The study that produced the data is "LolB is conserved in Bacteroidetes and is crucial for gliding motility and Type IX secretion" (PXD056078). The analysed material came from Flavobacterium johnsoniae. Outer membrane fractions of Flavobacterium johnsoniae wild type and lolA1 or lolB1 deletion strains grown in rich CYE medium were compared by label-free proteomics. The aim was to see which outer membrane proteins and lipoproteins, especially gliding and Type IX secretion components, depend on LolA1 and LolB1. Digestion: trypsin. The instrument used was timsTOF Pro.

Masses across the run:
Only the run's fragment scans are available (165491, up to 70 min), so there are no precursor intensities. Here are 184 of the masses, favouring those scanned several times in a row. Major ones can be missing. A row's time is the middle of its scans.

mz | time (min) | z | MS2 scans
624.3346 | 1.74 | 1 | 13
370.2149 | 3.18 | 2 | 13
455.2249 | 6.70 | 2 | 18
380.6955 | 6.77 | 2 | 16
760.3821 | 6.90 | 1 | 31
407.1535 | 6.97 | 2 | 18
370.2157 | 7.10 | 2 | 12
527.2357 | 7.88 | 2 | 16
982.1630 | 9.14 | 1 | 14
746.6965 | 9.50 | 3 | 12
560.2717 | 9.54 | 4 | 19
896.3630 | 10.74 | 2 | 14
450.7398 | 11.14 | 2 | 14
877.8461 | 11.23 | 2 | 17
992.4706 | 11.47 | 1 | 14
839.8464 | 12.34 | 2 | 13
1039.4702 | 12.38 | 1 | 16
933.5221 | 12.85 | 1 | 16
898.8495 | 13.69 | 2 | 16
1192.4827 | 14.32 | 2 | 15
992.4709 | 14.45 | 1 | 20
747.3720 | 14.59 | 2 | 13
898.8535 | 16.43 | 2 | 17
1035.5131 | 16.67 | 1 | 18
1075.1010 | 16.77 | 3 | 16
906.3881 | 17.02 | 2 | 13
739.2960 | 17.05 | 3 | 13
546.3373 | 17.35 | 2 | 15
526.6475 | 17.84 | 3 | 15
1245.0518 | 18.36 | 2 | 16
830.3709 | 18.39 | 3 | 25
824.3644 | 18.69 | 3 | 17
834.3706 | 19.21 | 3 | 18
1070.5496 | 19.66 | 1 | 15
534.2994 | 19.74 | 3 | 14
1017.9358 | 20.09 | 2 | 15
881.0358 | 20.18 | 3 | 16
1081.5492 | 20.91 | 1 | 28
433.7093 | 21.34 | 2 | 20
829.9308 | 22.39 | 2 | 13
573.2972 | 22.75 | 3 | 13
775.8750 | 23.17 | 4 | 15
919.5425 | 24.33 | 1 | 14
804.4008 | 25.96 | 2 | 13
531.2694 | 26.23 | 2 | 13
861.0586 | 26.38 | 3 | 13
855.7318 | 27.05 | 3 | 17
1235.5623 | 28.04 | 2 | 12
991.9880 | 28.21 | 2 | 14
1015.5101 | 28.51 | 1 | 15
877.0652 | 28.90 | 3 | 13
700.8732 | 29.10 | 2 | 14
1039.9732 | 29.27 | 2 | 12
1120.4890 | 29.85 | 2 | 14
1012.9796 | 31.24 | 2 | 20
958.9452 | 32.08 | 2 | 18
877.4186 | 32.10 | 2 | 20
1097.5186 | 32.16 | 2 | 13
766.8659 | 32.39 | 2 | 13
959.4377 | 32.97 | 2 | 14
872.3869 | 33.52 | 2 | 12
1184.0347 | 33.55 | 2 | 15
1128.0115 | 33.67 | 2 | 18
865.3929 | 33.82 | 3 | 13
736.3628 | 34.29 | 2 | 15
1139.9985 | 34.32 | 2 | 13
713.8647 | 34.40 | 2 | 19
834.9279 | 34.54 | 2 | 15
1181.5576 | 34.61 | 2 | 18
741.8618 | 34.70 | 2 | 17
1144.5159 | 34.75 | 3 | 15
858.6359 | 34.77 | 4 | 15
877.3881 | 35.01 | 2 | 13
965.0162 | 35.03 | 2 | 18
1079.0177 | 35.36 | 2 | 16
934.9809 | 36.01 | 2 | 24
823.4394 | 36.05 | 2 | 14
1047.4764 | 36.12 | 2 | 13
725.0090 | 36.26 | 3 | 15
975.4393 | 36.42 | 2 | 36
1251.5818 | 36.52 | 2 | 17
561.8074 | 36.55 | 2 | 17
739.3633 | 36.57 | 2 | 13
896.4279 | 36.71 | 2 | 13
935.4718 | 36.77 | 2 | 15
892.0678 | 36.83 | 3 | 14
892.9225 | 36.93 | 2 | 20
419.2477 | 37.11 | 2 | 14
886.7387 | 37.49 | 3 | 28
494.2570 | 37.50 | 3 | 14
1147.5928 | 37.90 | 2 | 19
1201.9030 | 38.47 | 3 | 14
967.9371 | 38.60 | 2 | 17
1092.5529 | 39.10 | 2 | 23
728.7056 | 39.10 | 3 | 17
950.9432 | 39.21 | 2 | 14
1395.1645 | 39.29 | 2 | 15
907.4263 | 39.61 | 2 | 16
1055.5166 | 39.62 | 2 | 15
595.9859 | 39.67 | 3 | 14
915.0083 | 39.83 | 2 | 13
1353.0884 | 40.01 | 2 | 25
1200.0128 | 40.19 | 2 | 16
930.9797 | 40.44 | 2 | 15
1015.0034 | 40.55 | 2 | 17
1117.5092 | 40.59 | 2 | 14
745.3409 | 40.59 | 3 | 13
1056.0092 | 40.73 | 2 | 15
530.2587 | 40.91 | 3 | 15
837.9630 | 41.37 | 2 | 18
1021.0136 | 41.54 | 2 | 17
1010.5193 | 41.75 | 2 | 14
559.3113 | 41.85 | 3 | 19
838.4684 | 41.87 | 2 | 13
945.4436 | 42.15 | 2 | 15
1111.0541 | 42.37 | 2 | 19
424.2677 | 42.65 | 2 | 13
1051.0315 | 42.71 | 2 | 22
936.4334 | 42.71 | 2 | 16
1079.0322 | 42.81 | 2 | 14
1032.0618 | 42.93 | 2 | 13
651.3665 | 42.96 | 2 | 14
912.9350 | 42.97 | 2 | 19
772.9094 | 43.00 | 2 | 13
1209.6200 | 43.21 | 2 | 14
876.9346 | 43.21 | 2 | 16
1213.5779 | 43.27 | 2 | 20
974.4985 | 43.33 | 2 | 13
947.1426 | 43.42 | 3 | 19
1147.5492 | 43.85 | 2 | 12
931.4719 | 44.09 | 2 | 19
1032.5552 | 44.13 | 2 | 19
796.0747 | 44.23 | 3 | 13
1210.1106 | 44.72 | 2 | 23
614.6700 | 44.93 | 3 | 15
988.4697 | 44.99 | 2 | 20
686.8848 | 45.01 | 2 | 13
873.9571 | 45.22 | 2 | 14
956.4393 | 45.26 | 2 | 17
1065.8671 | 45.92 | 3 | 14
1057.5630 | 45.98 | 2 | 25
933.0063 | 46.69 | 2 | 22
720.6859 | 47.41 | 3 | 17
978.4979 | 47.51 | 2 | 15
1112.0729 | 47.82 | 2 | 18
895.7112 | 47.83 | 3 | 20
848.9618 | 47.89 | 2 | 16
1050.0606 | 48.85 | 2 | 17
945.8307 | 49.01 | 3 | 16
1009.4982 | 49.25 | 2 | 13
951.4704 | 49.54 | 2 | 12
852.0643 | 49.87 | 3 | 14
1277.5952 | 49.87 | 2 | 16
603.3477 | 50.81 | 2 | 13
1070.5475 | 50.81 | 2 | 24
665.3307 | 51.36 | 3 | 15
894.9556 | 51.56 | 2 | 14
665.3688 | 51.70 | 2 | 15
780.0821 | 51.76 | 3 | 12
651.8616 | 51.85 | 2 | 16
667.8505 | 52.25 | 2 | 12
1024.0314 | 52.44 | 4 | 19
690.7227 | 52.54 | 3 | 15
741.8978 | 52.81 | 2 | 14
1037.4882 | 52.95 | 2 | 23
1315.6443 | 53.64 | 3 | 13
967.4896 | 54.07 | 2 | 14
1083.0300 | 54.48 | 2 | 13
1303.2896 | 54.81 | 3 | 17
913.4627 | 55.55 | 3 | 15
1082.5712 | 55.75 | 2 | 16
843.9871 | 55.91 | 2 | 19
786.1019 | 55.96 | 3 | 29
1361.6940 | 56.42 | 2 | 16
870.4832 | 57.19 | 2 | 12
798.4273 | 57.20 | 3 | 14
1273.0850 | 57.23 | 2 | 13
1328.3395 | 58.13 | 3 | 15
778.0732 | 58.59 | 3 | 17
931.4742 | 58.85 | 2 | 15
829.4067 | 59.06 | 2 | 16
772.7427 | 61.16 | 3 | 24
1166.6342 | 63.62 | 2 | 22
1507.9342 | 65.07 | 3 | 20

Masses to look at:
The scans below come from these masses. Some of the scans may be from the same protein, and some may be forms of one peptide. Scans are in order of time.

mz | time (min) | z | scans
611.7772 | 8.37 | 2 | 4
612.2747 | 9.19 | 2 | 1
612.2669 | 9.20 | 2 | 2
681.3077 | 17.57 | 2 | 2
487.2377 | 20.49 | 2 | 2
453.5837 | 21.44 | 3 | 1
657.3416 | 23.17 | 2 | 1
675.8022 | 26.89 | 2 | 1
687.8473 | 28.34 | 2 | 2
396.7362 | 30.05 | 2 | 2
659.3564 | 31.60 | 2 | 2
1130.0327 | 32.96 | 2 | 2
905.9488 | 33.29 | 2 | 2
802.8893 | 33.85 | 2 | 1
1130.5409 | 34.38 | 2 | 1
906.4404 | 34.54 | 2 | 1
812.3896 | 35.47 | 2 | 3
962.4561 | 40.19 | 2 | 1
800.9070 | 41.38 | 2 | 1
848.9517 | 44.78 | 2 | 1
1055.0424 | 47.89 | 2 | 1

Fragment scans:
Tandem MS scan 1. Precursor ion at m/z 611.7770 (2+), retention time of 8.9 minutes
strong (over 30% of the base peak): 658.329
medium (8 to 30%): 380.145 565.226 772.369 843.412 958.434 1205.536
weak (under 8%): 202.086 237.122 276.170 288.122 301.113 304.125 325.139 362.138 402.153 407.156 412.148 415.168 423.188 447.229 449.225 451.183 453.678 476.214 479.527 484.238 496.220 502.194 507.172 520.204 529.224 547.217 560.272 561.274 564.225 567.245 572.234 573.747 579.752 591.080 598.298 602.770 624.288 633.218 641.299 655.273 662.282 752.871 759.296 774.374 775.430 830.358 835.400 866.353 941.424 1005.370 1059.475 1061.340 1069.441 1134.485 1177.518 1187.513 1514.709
Matches:
1) YTDANPNGNTR: 0.99
Source protein: SusC-like TonB-dependent receptor (Fjoh_3802, A5FDB2)
Matched peaks: 237.122 = a2+; 276.170 = y2+; 301.113 = internal-DAN; 362.138 = b3-H2O+; 380.145 = b3+; 423.188 = a4+; 447.229 = y4+; 451.183 = b4+; 547.217 = b5-H2O+; 561.274 = y5+; 565.226 = b5+; 602.770 = p-H2O++; 641.299 = y6-NH3+; 658.329 = y6+; 662.282 = b6+; 759.296 = b7-NH3+; 772.369 = y7+; 843.412 = y8+; 958.434 = y9+; 1059.475 = y10+

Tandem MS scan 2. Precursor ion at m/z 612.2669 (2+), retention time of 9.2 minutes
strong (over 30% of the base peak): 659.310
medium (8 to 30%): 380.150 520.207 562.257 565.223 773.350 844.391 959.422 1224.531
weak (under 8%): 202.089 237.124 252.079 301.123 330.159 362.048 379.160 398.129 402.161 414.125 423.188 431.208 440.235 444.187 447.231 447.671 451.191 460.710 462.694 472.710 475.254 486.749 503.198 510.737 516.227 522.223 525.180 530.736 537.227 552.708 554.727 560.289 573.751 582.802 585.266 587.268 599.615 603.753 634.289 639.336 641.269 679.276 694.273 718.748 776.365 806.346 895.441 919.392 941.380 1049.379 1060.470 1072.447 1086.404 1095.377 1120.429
Against scan 1, this peptide measures about 0.98 Da heavier. Recurring here: scan 1's b3+, b4+, b5+ and y4+. Shifted by that mass: that scan's y5+ to 562.257, y6+ to 659.310, y7+ to 773.350, y8+ to 844.391, y9+ to 959.422.
Matches:
1) YTDANPN[+0.9840]GNTR: 0.99
Source protein: SusC-like TonB-dependent receptor (Fjoh_3802, A5FDB2)
Matched peaks: 237.124 = a2+; 330.159 = y6++; 380.150 = b3+; 402.161 = internal-TDAN; 423.188 = a4+; 447.231 = y4+; 451.191 = b4+; 522.223 = y10-NH3++; 530.736 = y10++; 537.227 = a5+; 562.257 = y5+; 565.223 = b5+; 603.753 = p-NH3++; 659.310 = y6+; 773.350 = y7+; 844.391 = y8+; 959.422 = y9+; 1060.470 = y10+

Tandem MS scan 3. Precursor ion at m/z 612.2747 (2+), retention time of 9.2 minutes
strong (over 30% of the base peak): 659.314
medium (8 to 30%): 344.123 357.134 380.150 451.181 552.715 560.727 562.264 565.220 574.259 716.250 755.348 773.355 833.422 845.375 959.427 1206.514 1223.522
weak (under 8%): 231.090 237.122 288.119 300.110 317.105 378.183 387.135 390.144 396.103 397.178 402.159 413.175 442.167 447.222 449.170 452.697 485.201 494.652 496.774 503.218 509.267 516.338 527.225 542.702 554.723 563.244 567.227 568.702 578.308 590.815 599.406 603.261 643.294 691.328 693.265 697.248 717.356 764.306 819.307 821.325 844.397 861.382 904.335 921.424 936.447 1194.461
The same precursor as scan 2 and at about the same time. Shared peaks include that scan's b3+, b4+, b5+, y5+, y6+, y7+, y8+ and y9+.
Matches:
1) YTDANPN[+0.9840]GNTR: 0.75
2) YTDANPNGN[+0.9840]TR: 0.10
3) anything else: 0.15
The peaks do not settle the modification site.
Source protein: SusC-like TonB-dependent receptor (Fjoh_3802, A5FDB2)
Matched peaks (best match): 237.122 = a2+; 288.119 = internal-TDA; 378.183 = y7-H2O++; 380.150 = b3+; 451.181 = b4+; 485.201 = internal-PN[+0.9840]GNT; 562.264 = y5+; 565.220 = b5+; 603.261 = p-H2O++; 659.314 = y6+; 755.348 = y7-H2O+; 773.355 = y7+; 844.397 = y8+; 959.427 = y9+

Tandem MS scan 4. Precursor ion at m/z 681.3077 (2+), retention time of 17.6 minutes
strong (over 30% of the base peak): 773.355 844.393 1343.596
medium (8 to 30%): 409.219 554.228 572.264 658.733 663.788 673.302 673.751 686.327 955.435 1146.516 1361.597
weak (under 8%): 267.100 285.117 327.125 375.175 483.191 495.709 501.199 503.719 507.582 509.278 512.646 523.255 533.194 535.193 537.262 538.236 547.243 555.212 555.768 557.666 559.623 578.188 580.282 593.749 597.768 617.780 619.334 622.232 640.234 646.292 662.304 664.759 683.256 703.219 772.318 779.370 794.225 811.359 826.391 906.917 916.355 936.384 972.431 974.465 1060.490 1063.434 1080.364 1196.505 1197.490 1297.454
Matches:
1) QSSSQASNYSFR: 0.90
Source protein: SusC-like TonB-dependent receptor (Fjoh_3802, A5FDB2)
Matched peaks: 285.117 = b3-H2O+; 409.219 = y3+; 686.327 = y5+; 772.318 = b8-H2O+; 773.355 = y6+; 826.391 = y7-H2O+; 844.393 = y7+; 1146.516 = y10+

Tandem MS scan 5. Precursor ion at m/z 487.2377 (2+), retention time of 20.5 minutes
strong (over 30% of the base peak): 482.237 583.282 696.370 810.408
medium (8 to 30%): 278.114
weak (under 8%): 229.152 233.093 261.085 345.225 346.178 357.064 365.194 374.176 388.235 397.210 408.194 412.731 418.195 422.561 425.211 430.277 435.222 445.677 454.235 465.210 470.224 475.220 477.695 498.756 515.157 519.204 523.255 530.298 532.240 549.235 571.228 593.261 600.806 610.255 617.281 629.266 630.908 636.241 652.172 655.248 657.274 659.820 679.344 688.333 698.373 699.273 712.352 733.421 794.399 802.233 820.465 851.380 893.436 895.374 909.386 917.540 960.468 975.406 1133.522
Matches:
1) YNITGSYR: 0.99
Source protein: SusC-like TonB-dependent receptor (Fjoh_3802, A5FDB2)
Matched peaks: 261.085 = b2-NH3+; 278.114 = b2+; 374.176 = b3-NH3+; 408.194 = y3-NH3+; 425.211 = y3+; 465.210 = y4-NH3+; 475.220 = b4-NH3+; 482.237 = y4+; 532.240 = b5-NH3+; 583.282 = y5+; 679.344 = y6-NH3+; 696.370 = y6+; 810.408 = y7+

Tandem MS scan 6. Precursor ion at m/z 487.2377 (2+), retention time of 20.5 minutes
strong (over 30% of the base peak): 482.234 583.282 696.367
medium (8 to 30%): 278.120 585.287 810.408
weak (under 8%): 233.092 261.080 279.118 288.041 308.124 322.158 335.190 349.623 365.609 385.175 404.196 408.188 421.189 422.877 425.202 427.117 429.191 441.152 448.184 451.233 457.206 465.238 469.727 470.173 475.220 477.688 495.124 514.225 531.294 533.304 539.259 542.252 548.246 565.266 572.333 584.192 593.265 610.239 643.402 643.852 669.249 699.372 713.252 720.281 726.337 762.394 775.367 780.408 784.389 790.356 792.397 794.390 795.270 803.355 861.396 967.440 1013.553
Same precursor as scan 5 and at about the same time. Recurring here: that scan's y4+, y5+, y6+ and y7+.
Matches:
1) YNITGSYR: 0.99
Source protein: SusC-like TonB-dependent receptor (Fjoh_3802, A5FDB2)
Matched peaks: 308.124 = internal-GSY; 408.188 = y3-NH3+; 475.220 = b4-NH3+; 482.234 = y4+; 565.266 = y5-H2O+; 583.282 = y5+; 696.367 = y6+; 792.397 = y7-H2O+; 810.408 = y7+

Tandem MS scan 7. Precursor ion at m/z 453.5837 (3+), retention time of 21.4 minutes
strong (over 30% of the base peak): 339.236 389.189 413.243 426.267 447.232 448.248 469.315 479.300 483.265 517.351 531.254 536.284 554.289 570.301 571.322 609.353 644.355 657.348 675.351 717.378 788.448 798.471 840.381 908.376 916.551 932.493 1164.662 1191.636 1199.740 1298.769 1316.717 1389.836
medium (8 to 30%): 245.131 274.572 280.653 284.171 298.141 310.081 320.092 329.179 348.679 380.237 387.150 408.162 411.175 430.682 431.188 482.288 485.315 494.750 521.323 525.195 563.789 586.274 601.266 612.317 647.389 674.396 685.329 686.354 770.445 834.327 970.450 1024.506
Matches:
1) AKLNGSIDLYHK: 0.70
2) anything else: 0.30
Source protein: SusC-like TonB-dependent receptor (Fjoh_3802, A5FDB2), if the peptide is right
Matched peaks: 284.171 = y2+; 447.232 = y3+; 448.248 = b9-NH3++; 554.289 = b6-NH3+; 571.322 = b6+; 644.355 = y11++; 657.348 = y5-H2O+; 675.351 = y5+; 932.493 = y8+

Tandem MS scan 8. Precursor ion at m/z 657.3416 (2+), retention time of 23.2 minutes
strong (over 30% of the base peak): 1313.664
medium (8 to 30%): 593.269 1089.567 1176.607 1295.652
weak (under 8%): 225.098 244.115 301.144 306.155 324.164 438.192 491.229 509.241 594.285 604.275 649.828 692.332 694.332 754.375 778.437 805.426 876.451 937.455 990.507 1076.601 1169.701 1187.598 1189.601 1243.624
Matches:
1) HSVNALVGTEMR: 0.99
Source protein: SusC-like TonB-dependent receptor (Fjoh_3802, A5FDB2)
Matched peaks: 225.098 = b2+; 306.155 = y2+; 324.164 = b3+; 491.229 = b5-H2O+; 509.241 = b5+; 593.269 = y5+; 692.332 = y6+; 805.426 = y7+; 876.451 = y8+; 990.507 = y9+; 1089.567 = y10+; 1176.607 = y11+; 1313.664 = p+

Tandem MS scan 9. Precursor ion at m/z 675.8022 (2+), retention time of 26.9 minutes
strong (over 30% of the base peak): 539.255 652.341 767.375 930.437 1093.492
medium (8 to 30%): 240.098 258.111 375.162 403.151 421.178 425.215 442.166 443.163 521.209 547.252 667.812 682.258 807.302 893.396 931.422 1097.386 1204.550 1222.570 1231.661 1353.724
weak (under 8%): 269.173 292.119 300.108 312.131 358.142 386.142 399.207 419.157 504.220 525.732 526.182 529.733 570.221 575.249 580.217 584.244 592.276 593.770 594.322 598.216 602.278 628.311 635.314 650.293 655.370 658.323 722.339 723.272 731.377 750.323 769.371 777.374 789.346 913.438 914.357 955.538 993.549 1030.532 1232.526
Matches:
1) EQYYDINSYR: 0.99
Source protein: SusC-like TonB-dependent receptor (Fjoh_3802, A5FDB2)
Matched peaks: 240.098 = b2-H2O+; 258.111 = b2+; 421.178 = b3+; 425.215 = y3+; 442.166 = internal-YYD; 539.255 = y4+; 547.252 = y8++; 570.221 = internal-QYYD; 584.244 = b4+; 602.278 = y9-H2O++; 635.314 = y5-NH3+; 652.341 = y5+; 767.375 = y6+; 930.437 = y7+; 1093.492 = y8+; 1204.550 = y9-NH3+

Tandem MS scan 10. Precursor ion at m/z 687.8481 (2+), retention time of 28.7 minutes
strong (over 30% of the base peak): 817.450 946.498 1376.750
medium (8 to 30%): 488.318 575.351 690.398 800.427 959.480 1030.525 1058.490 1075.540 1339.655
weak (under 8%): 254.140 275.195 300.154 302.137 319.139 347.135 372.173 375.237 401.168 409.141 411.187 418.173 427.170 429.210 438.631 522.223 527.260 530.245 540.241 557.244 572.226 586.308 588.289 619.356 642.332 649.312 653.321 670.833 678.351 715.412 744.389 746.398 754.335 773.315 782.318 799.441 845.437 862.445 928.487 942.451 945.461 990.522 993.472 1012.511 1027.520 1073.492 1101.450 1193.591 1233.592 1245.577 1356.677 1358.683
Matches:
1) EGLEEQNSLSLR: 0.99
Source protein: SusC-like TonB-dependent receptor (Fjoh_3802, A5FDB2)
Matched peaks: 300.154 = b3+; 375.237 = y3+; 411.187 = b4-H2O+; 488.318 = y4+; 575.351 = y5+; 586.308 = y10-NH3++; 782.318 = b7-H2O+; 799.441 = y7-H2O+; 800.427 = y7-NH3+; 817.450 = y7+; 928.487 = y8-H2O+; 946.498 = y8+; 1075.540 = y9+

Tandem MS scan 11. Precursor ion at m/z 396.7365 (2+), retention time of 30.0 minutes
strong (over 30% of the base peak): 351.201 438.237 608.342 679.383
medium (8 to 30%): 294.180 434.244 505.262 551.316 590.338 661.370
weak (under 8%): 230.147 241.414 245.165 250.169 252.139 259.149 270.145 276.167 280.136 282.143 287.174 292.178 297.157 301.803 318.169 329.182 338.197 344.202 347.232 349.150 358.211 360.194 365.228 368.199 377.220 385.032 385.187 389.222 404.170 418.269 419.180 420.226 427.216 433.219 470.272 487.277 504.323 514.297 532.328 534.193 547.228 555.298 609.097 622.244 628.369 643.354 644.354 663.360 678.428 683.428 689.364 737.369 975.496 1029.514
Matches:
1) LAGLSGFK: 0.99
Source protein: SusC-like TonB-dependent receptor (Fjoh_3802, A5FDB2)
Matched peaks: 276.167 = y5++; 294.180 = y2+; 329.182 = internal-AGLS; 351.201 = y3+; 420.226 = y4-H2O+; 438.237 = y4+; 551.316 = y5+; 590.338 = y6-H2O+; 608.342 = y6+; 661.370 = y7-H2O+; 679.383 = y7+

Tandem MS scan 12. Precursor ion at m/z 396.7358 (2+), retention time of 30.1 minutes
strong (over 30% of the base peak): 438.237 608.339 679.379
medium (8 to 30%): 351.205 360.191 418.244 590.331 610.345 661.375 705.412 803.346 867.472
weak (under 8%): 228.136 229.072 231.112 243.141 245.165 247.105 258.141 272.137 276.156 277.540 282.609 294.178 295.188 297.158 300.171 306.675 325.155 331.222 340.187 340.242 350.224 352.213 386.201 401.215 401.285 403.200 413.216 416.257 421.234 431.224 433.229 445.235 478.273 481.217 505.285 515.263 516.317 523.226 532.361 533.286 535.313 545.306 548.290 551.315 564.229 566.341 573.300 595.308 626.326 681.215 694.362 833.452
The same precursor as scan 11 and at about the same time. The peaks in common include that scan's y2+, y3+, y4+, y5+, y6+ and y7+.
Matches:
1) LAGLSGFK: 0.99
Source protein: SusC-like TonB-dependent receptor (Fjoh_3802, A5FDB2)
Matched peaks: 294.178 = y2+; 340.187 = y7++; 351.205 = y3+; 438.237 = y4+; 551.315 = y5+; 590.331 = y6-H2O+; 608.339 = y6+; 661.375 = y7-H2O+; 679.379 = y7+

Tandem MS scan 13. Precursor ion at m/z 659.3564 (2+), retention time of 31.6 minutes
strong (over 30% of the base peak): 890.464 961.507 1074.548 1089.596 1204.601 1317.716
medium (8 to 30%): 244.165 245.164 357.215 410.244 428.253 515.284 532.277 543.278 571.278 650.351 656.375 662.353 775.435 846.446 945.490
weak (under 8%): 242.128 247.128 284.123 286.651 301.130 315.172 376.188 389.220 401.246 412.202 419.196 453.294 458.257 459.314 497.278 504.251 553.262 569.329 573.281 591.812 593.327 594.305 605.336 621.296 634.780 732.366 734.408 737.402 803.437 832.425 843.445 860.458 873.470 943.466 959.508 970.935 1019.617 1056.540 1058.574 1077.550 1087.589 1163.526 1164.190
Matches:
1) IDKADLFGVDPK: 0.99
Source protein: SusC-like TonB-dependent receptor (Fjoh_3802, A5FDB2)
Matched peaks: 244.165 = y2+; 357.215 = b3+; 376.188 = internal-DLF; 410.244 = b4-H2O+; 419.196 = internal-FGVD; 428.253 = b4+; 458.257 = y4+; 497.278 = y5-H2O+; 515.284 = y5+; 543.278 = b5+; 594.305 = y11-NH3++; 650.351 = p-H2O++; 662.353 = y6+; 775.435 = y7+; 803.437 = b7+; 860.458 = b8+; 890.464 = y8+; 959.508 = b9+; 961.507 = y9+; 1056.540 = b10-H2O+; 1074.548 = b10+; 1089.596 = y10+; 1204.601 = y11+; 1317.716 = p+

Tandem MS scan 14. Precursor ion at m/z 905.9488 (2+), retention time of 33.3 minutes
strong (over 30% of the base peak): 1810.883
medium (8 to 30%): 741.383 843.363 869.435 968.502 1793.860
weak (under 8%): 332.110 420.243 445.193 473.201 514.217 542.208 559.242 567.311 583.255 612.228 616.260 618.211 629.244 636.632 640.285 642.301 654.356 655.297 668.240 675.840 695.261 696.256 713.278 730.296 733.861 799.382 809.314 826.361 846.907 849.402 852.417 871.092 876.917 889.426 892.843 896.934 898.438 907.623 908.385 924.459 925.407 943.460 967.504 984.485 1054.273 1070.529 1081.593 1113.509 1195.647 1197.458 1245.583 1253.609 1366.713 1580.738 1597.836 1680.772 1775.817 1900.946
Matches:
1) ITDDNGNLVQSSFSSVK: 0.99
Source protein: SusC-like TonB-dependent receptor (Fjoh_3802, A5FDB2)
Matched peaks: 332.110 = internal-TDD; 420.243 = y4+; 445.193 = b4+; 542.208 = b5-NH3+; 559.242 = b5+; 567.311 = y5+; 616.260 = b6+; 654.356 = y6+; 713.278 = b7-NH3+; 730.296 = b7+; 741.383 = y7+; 826.361 = b8-NH3+; 849.402 = y16++; 852.417 = y8-NH3+; 869.435 = y8+; 896.934 = p-H2O++; 924.459 = b9-H2O+; 968.502 = y9+; 1070.529 = b10+; 1081.593 = y10+; 1195.647 = y11+; 1366.713 = y13+; 1680.772 = y16-NH3+; 1810.883 = p+

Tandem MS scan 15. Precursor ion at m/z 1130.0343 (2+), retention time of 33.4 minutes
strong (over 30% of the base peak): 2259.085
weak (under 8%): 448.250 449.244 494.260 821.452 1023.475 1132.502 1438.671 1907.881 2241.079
Matches:
1) STYGINGNVDQSTTPYITATR: 0.60
2) anything else: 0.40
Source protein: SusC-like TonB-dependent receptor (Fjoh_3802, A5FDB2), if the peptide is right
Matched peaks: 448.250 = y4+; 821.452 = y7+; 1132.502 = b11-NH3+; 1438.671 = b14+; 2259.085 = p+

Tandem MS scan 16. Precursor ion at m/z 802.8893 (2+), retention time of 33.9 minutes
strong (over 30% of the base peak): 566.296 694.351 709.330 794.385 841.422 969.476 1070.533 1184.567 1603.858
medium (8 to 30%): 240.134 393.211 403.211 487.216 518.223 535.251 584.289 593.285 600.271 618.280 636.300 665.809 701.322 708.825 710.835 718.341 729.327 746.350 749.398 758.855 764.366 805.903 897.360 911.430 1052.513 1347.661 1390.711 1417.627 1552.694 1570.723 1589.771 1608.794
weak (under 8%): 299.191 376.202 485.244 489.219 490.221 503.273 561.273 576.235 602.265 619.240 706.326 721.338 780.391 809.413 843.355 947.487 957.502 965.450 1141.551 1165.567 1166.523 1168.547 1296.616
Matches:
1) GLSYNTQFQYEVR: 0.99
Source protein: SusC-like TonB-dependent receptor (Fjoh_3802, A5FDB2)
Matched peaks: 240.134 = b3-H2O+; 485.244 = y7++; 518.223 = b5-NH3+; 535.251 = b5+; 566.296 = y4+; 618.280 = b6-H2O+; 636.300 = b6+; 665.809 = y10-NH3++; 694.351 = y5+; 708.825 = y11-H2O++; 709.330 = y11-NH3++; 746.350 = b7-H2O+; 764.366 = b7+; 794.385 = p-NH3++; 841.422 = y6+; 911.430 = b8+; 969.476 = y7+; 1052.513 = y8-H2O+; 1070.533 = y8+; 1184.567 = y9+; 1417.627 = y11-NH3+

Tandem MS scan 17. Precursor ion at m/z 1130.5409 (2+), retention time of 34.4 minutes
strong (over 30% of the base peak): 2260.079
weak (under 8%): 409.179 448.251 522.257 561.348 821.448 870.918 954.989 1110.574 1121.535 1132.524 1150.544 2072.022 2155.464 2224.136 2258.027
Matches:
1) STYGIN[+0.9840]GNVDQSTTPYITATR: 0.65
2) STYGINGN[+0.9840]VDQSTTPYITATR: 0.10
3) STYGINGNVDQ[+0.9840]STTPYITATR: 0.05
4) anything else: 0.20
The peaks do not settle the modification site.
Source protein: SusC-like TonB-dependent receptor (Fjoh_3802, A5FDB2)
Matched peaks (best match): 409.179 = b4+; 448.251 = y4+; 522.257 = b5+; 821.448 = y7+; 1110.574 = y10+; 1121.535 = p-H2O++; 2072.022 = y19+; 2260.079 = p+

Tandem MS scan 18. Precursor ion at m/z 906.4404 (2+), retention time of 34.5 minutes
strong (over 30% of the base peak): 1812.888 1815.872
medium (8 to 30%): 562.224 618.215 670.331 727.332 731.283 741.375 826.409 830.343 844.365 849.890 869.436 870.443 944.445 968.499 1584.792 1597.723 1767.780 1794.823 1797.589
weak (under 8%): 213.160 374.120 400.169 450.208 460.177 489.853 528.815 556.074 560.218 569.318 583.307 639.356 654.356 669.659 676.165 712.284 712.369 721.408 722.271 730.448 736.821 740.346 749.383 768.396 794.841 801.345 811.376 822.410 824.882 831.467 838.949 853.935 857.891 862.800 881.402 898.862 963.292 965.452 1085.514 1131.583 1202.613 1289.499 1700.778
Compared with scan 14, the neutral mass is about 0.98 Da heavier. Recurring here: that scan's y7+, y8+ and y9+. Shifted by that mass, divided by the ion's charge: that scan's b5+ to 560.218, b7+ to 731.283, y16++ to 849.890.
Matches:
1) ITDDN[+0.9840]GNLVQSSFSSVK: 0.95
Source protein: SusC-like TonB-dependent receptor (Fjoh_3802, A5FDB2)
Matched peaks: 560.218 = b5+; 731.283 = b7+; 741.375 = y7+; 844.365 = b8+; 849.890 = y16++; 869.436 = y8+; 968.499 = y9+; 1597.723 = y15+

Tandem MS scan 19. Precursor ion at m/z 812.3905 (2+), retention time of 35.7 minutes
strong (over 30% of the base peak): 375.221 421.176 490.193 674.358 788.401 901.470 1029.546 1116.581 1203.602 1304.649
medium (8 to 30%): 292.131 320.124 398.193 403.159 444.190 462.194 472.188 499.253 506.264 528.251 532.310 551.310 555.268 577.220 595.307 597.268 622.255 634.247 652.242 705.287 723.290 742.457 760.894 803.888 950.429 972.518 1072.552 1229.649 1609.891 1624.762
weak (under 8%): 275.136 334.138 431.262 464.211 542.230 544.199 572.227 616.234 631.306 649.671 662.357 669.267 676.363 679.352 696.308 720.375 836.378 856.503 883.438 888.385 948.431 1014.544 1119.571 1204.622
Matches:
1) DGFTSSGALNPAMVEK: 0.99
Source protein: SusC-like TonB-dependent receptor (Fjoh_3802, A5FDB2)
Matched peaks: 292.131 = a3+; 320.124 = b3+; 375.221 = y3+; 403.159 = b4-H2O+; 421.176 = b4+; 490.193 = b5-H2O+; 506.264 = y4+; 528.251 = internal-PAMVE; 577.220 = b6-H2O+; 634.247 = b7-H2O+; 674.358 = y6+; 705.287 = b8-H2O+; 723.290 = b8+; 788.401 = y7+; 803.888 = p-NH3++; 836.378 = b9+; 901.470 = y8+; 950.429 = b10+; 972.518 = y9+; 1029.546 = y10+; 1116.581 = y11+; 1203.602 = y12+; 1304.649 = y13+

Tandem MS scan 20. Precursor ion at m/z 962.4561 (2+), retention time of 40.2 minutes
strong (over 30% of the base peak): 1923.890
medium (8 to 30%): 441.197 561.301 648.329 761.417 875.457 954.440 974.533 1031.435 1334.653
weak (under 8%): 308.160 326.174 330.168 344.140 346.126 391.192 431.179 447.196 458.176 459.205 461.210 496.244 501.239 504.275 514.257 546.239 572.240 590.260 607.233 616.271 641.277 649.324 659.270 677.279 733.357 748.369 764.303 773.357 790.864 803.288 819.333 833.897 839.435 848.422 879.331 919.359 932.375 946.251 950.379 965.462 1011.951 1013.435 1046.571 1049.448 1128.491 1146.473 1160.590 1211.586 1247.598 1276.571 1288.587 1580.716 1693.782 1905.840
Matches:
1) ETIDMSSDAVNLSGITDR: 0.99
Source protein: SusC-like TonB-dependent receptor (Fjoh_3802, A5FDB2)
Matched peaks: 326.174 = b3-H2O+; 330.168 = internal-TID; 391.192 = y3+; 441.197 = b4-H2O+; 459.205 = b4+; 504.275 = y4+; 561.301 = y5+; 572.240 = b5-H2O+; 590.260 = b5+; 648.329 = y6+; 659.270 = b6-H2O+; 677.279 = b6+; 733.357 = y14++; 761.417 = y7+; 764.303 = b7+; 790.864 = y15++; 875.457 = y8+; 879.331 = b8+; 932.375 = b9-H2O+; 950.379 = b9+; 974.533 = y9+; 1031.435 = b10-H2O+; 1049.448 = b10+; 1146.473 = b11-NH3+; 1160.590 = y11+; 1247.598 = y12+; 1276.571 = b12+; 1334.653 = y13+; 1580.716 = y15+; 1693.782 = y16+; 1923.890 = p+

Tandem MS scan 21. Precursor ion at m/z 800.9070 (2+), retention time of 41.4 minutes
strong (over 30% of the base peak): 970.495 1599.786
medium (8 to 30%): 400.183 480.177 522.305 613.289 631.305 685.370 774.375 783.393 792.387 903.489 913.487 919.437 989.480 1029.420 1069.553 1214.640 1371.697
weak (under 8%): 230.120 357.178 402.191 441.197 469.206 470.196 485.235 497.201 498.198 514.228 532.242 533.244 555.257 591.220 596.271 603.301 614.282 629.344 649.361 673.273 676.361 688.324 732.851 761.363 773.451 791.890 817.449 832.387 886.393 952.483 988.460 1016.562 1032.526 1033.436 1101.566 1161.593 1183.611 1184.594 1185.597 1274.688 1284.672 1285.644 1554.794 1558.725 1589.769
Matches:
1) TQSTNVGIDYSLFR: 0.99
Source protein: SusC-like TonB-dependent receptor (Fjoh_3802, A5FDB2)
Matched peaks: 400.183 = b4-H2O+; 514.228 = b5-H2O+; 522.305 = y4+; 532.242 = b5+; 613.289 = b6-H2O+; 614.282 = b6-NH3+; 631.305 = b6+; 685.370 = y5+; 688.324 = b7+; 783.393 = b8-H2O+; 791.890 = p-H2O++; 792.387 = p-NH3++; 913.487 = y7+; 952.483 = y8-H2O+; 970.495 = y8+; 1069.553 = y9+; 1183.611 = y10+; 1284.672 = y11+; 1371.697 = y12+

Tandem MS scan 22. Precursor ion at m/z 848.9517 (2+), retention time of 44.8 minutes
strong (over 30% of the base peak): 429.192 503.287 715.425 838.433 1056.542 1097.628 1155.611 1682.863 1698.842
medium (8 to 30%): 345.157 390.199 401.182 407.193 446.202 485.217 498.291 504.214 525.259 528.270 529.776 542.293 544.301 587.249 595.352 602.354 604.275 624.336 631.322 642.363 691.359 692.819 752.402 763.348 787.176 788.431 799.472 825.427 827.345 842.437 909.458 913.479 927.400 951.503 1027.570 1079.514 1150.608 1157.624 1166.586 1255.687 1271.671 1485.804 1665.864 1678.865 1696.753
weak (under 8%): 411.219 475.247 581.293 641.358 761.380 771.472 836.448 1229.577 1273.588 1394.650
Matches:
1) INSNLVFAFNETTVK: 0.90
Source protein: SusC-like TonB-dependent receptor (Fjoh_3802, A5FDB2)
Matched peaks: 525.259 = b5-NH3+; 542.293 = b5+; 624.336 = b6-NH3+; 641.358 = b6+; 691.359 = y6+; 788.431 = b7+; 838.433 = y7+; 842.437 = b8-NH3+; 909.458 = y8+; 1056.542 = y9+; 1155.611 = y10+

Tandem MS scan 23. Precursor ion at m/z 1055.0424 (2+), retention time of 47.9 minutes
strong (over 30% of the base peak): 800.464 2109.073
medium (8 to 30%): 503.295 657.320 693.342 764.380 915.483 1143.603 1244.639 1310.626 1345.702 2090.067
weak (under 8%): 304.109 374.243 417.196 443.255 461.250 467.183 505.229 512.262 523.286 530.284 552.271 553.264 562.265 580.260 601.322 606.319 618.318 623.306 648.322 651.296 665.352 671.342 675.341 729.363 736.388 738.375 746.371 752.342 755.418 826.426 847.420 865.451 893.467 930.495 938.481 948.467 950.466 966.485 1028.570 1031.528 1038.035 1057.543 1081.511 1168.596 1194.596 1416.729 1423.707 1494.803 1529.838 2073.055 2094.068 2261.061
Matches:
1) YSTDLLATTDLDPTVGALSR: 0.99
Source protein: SusC-like TonB-dependent receptor (Fjoh_3802, A5FDB2)
Matched peaks: 417.196 = internal-STDL; 467.183 = b4+; 503.295 = y5+; 552.271 = a5+; 580.260 = b5+; 665.352 = a6+; 675.341 = b6-H2O+; 693.342 = b6+; 736.388 = a7+; 746.371 = b7-H2O+; 764.380 = b7+; 800.464 = y8+; 847.420 = b8-H2O+; 915.483 = y9+; 938.481 = a9+; 948.467 = b9-H2O+; 966.485 = b9+; 1028.570 = y10+; 1081.511 = b10+; 1143.603 = y11+; 1194.596 = b11+; 1244.639 = y12+; 1345.702 = y13+; 1416.729 = y14+; 1529.838 = y15+; 2109.073 = p+

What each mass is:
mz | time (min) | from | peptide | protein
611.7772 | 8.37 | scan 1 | YTDANPNGNTR | SusC-like TonB-dependent receptor (A5FDB2)
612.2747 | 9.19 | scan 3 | YTDANPN[+0.9840]GNTR (site uncertain) | SusC-like TonB-dependent receptor (A5FDB2)
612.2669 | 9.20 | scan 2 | YTDANPN[+0.9840]GNTR | SusC-like TonB-dependent receptor (A5FDB2)
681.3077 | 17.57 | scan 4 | QSSSQASNYSFR | SusC-like TonB-dependent receptor (A5FDB2)
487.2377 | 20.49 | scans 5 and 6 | YNITGSYR | SusC-like TonB-dependent receptor (A5FDB2)
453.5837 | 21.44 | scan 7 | AKLNGSIDLYHK (uncertain) | SusC-like TonB-dependent receptor (A5FDB2), if the peptide is right
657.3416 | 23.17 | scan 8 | HSVNALVGTEMR | SusC-like TonB-dependent receptor (A5FDB2)
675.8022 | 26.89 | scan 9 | EQYYDINSYR | SusC-like TonB-dependent receptor (A5FDB2)
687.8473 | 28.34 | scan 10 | EGLEEQNSLSLR | SusC-like TonB-dependent receptor (A5FDB2)
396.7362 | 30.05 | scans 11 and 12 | LAGLSGFK | SusC-like TonB-dependent receptor (A5FDB2)
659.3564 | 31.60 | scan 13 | IDKADLFGVDPK | SusC-like TonB-dependent receptor (A5FDB2)
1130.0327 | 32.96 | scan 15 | STYGINGNVDQSTTPYITATR (uncertain) | SusC-like TonB-dependent receptor (A5FDB2), if the peptide is right
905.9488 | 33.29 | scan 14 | ITDDNGNLVQSSFSSVK | SusC-like TonB-dependent receptor (A5FDB2)
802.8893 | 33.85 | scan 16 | GLSYNTQFQYEVR | SusC-like TonB-dependent receptor (A5FDB2)
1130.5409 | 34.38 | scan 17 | STYGIN[+0.9840]GNVDQSTTPYITATR (site uncertain) | SusC-like TonB-dependent receptor (A5FDB2)
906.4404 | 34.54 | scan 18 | ITDDN[+0.9840]GNLVQSSFSSVK | SusC-like TonB-dependent receptor (A5FDB2)
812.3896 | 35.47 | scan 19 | DGFTSSGALNPAMVEK | SusC-like TonB-dependent receptor (A5FDB2)
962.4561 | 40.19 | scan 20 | ETIDMSSDAVNLSGITDR | SusC-like TonB-dependent receptor (A5FDB2)
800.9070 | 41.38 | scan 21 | TQSTNVGIDYSLFR | SusC-like TonB-dependent receptor (A5FDB2)
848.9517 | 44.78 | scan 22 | INSNLVFAFNETTVK | SusC-like TonB-dependent receptor (A5FDB2)
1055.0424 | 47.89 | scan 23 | YSTDLLATTDLDPTVGALSR | SusC-like TonB-dependent receptor (A5FDB2)

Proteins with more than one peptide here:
- Scans 1, 2, 3, 4, 5, 6, 8, 9, 10, 11, 12, 13, 14, 16, 17, 18, 19, 20, 21, 22 and 23: 16 peptides of SusC-like TonB-dependent receptor (Fjoh_3802, A5FDB2). These scans cover residues 533-573, 585-596, 608-620, 625-634, 666-677, 691-702, 777-796, 830-850, 877-890, 903-922, 950-964 and 1079-1107 of its 1211 residues. Scans 7 and 15 may belong here too.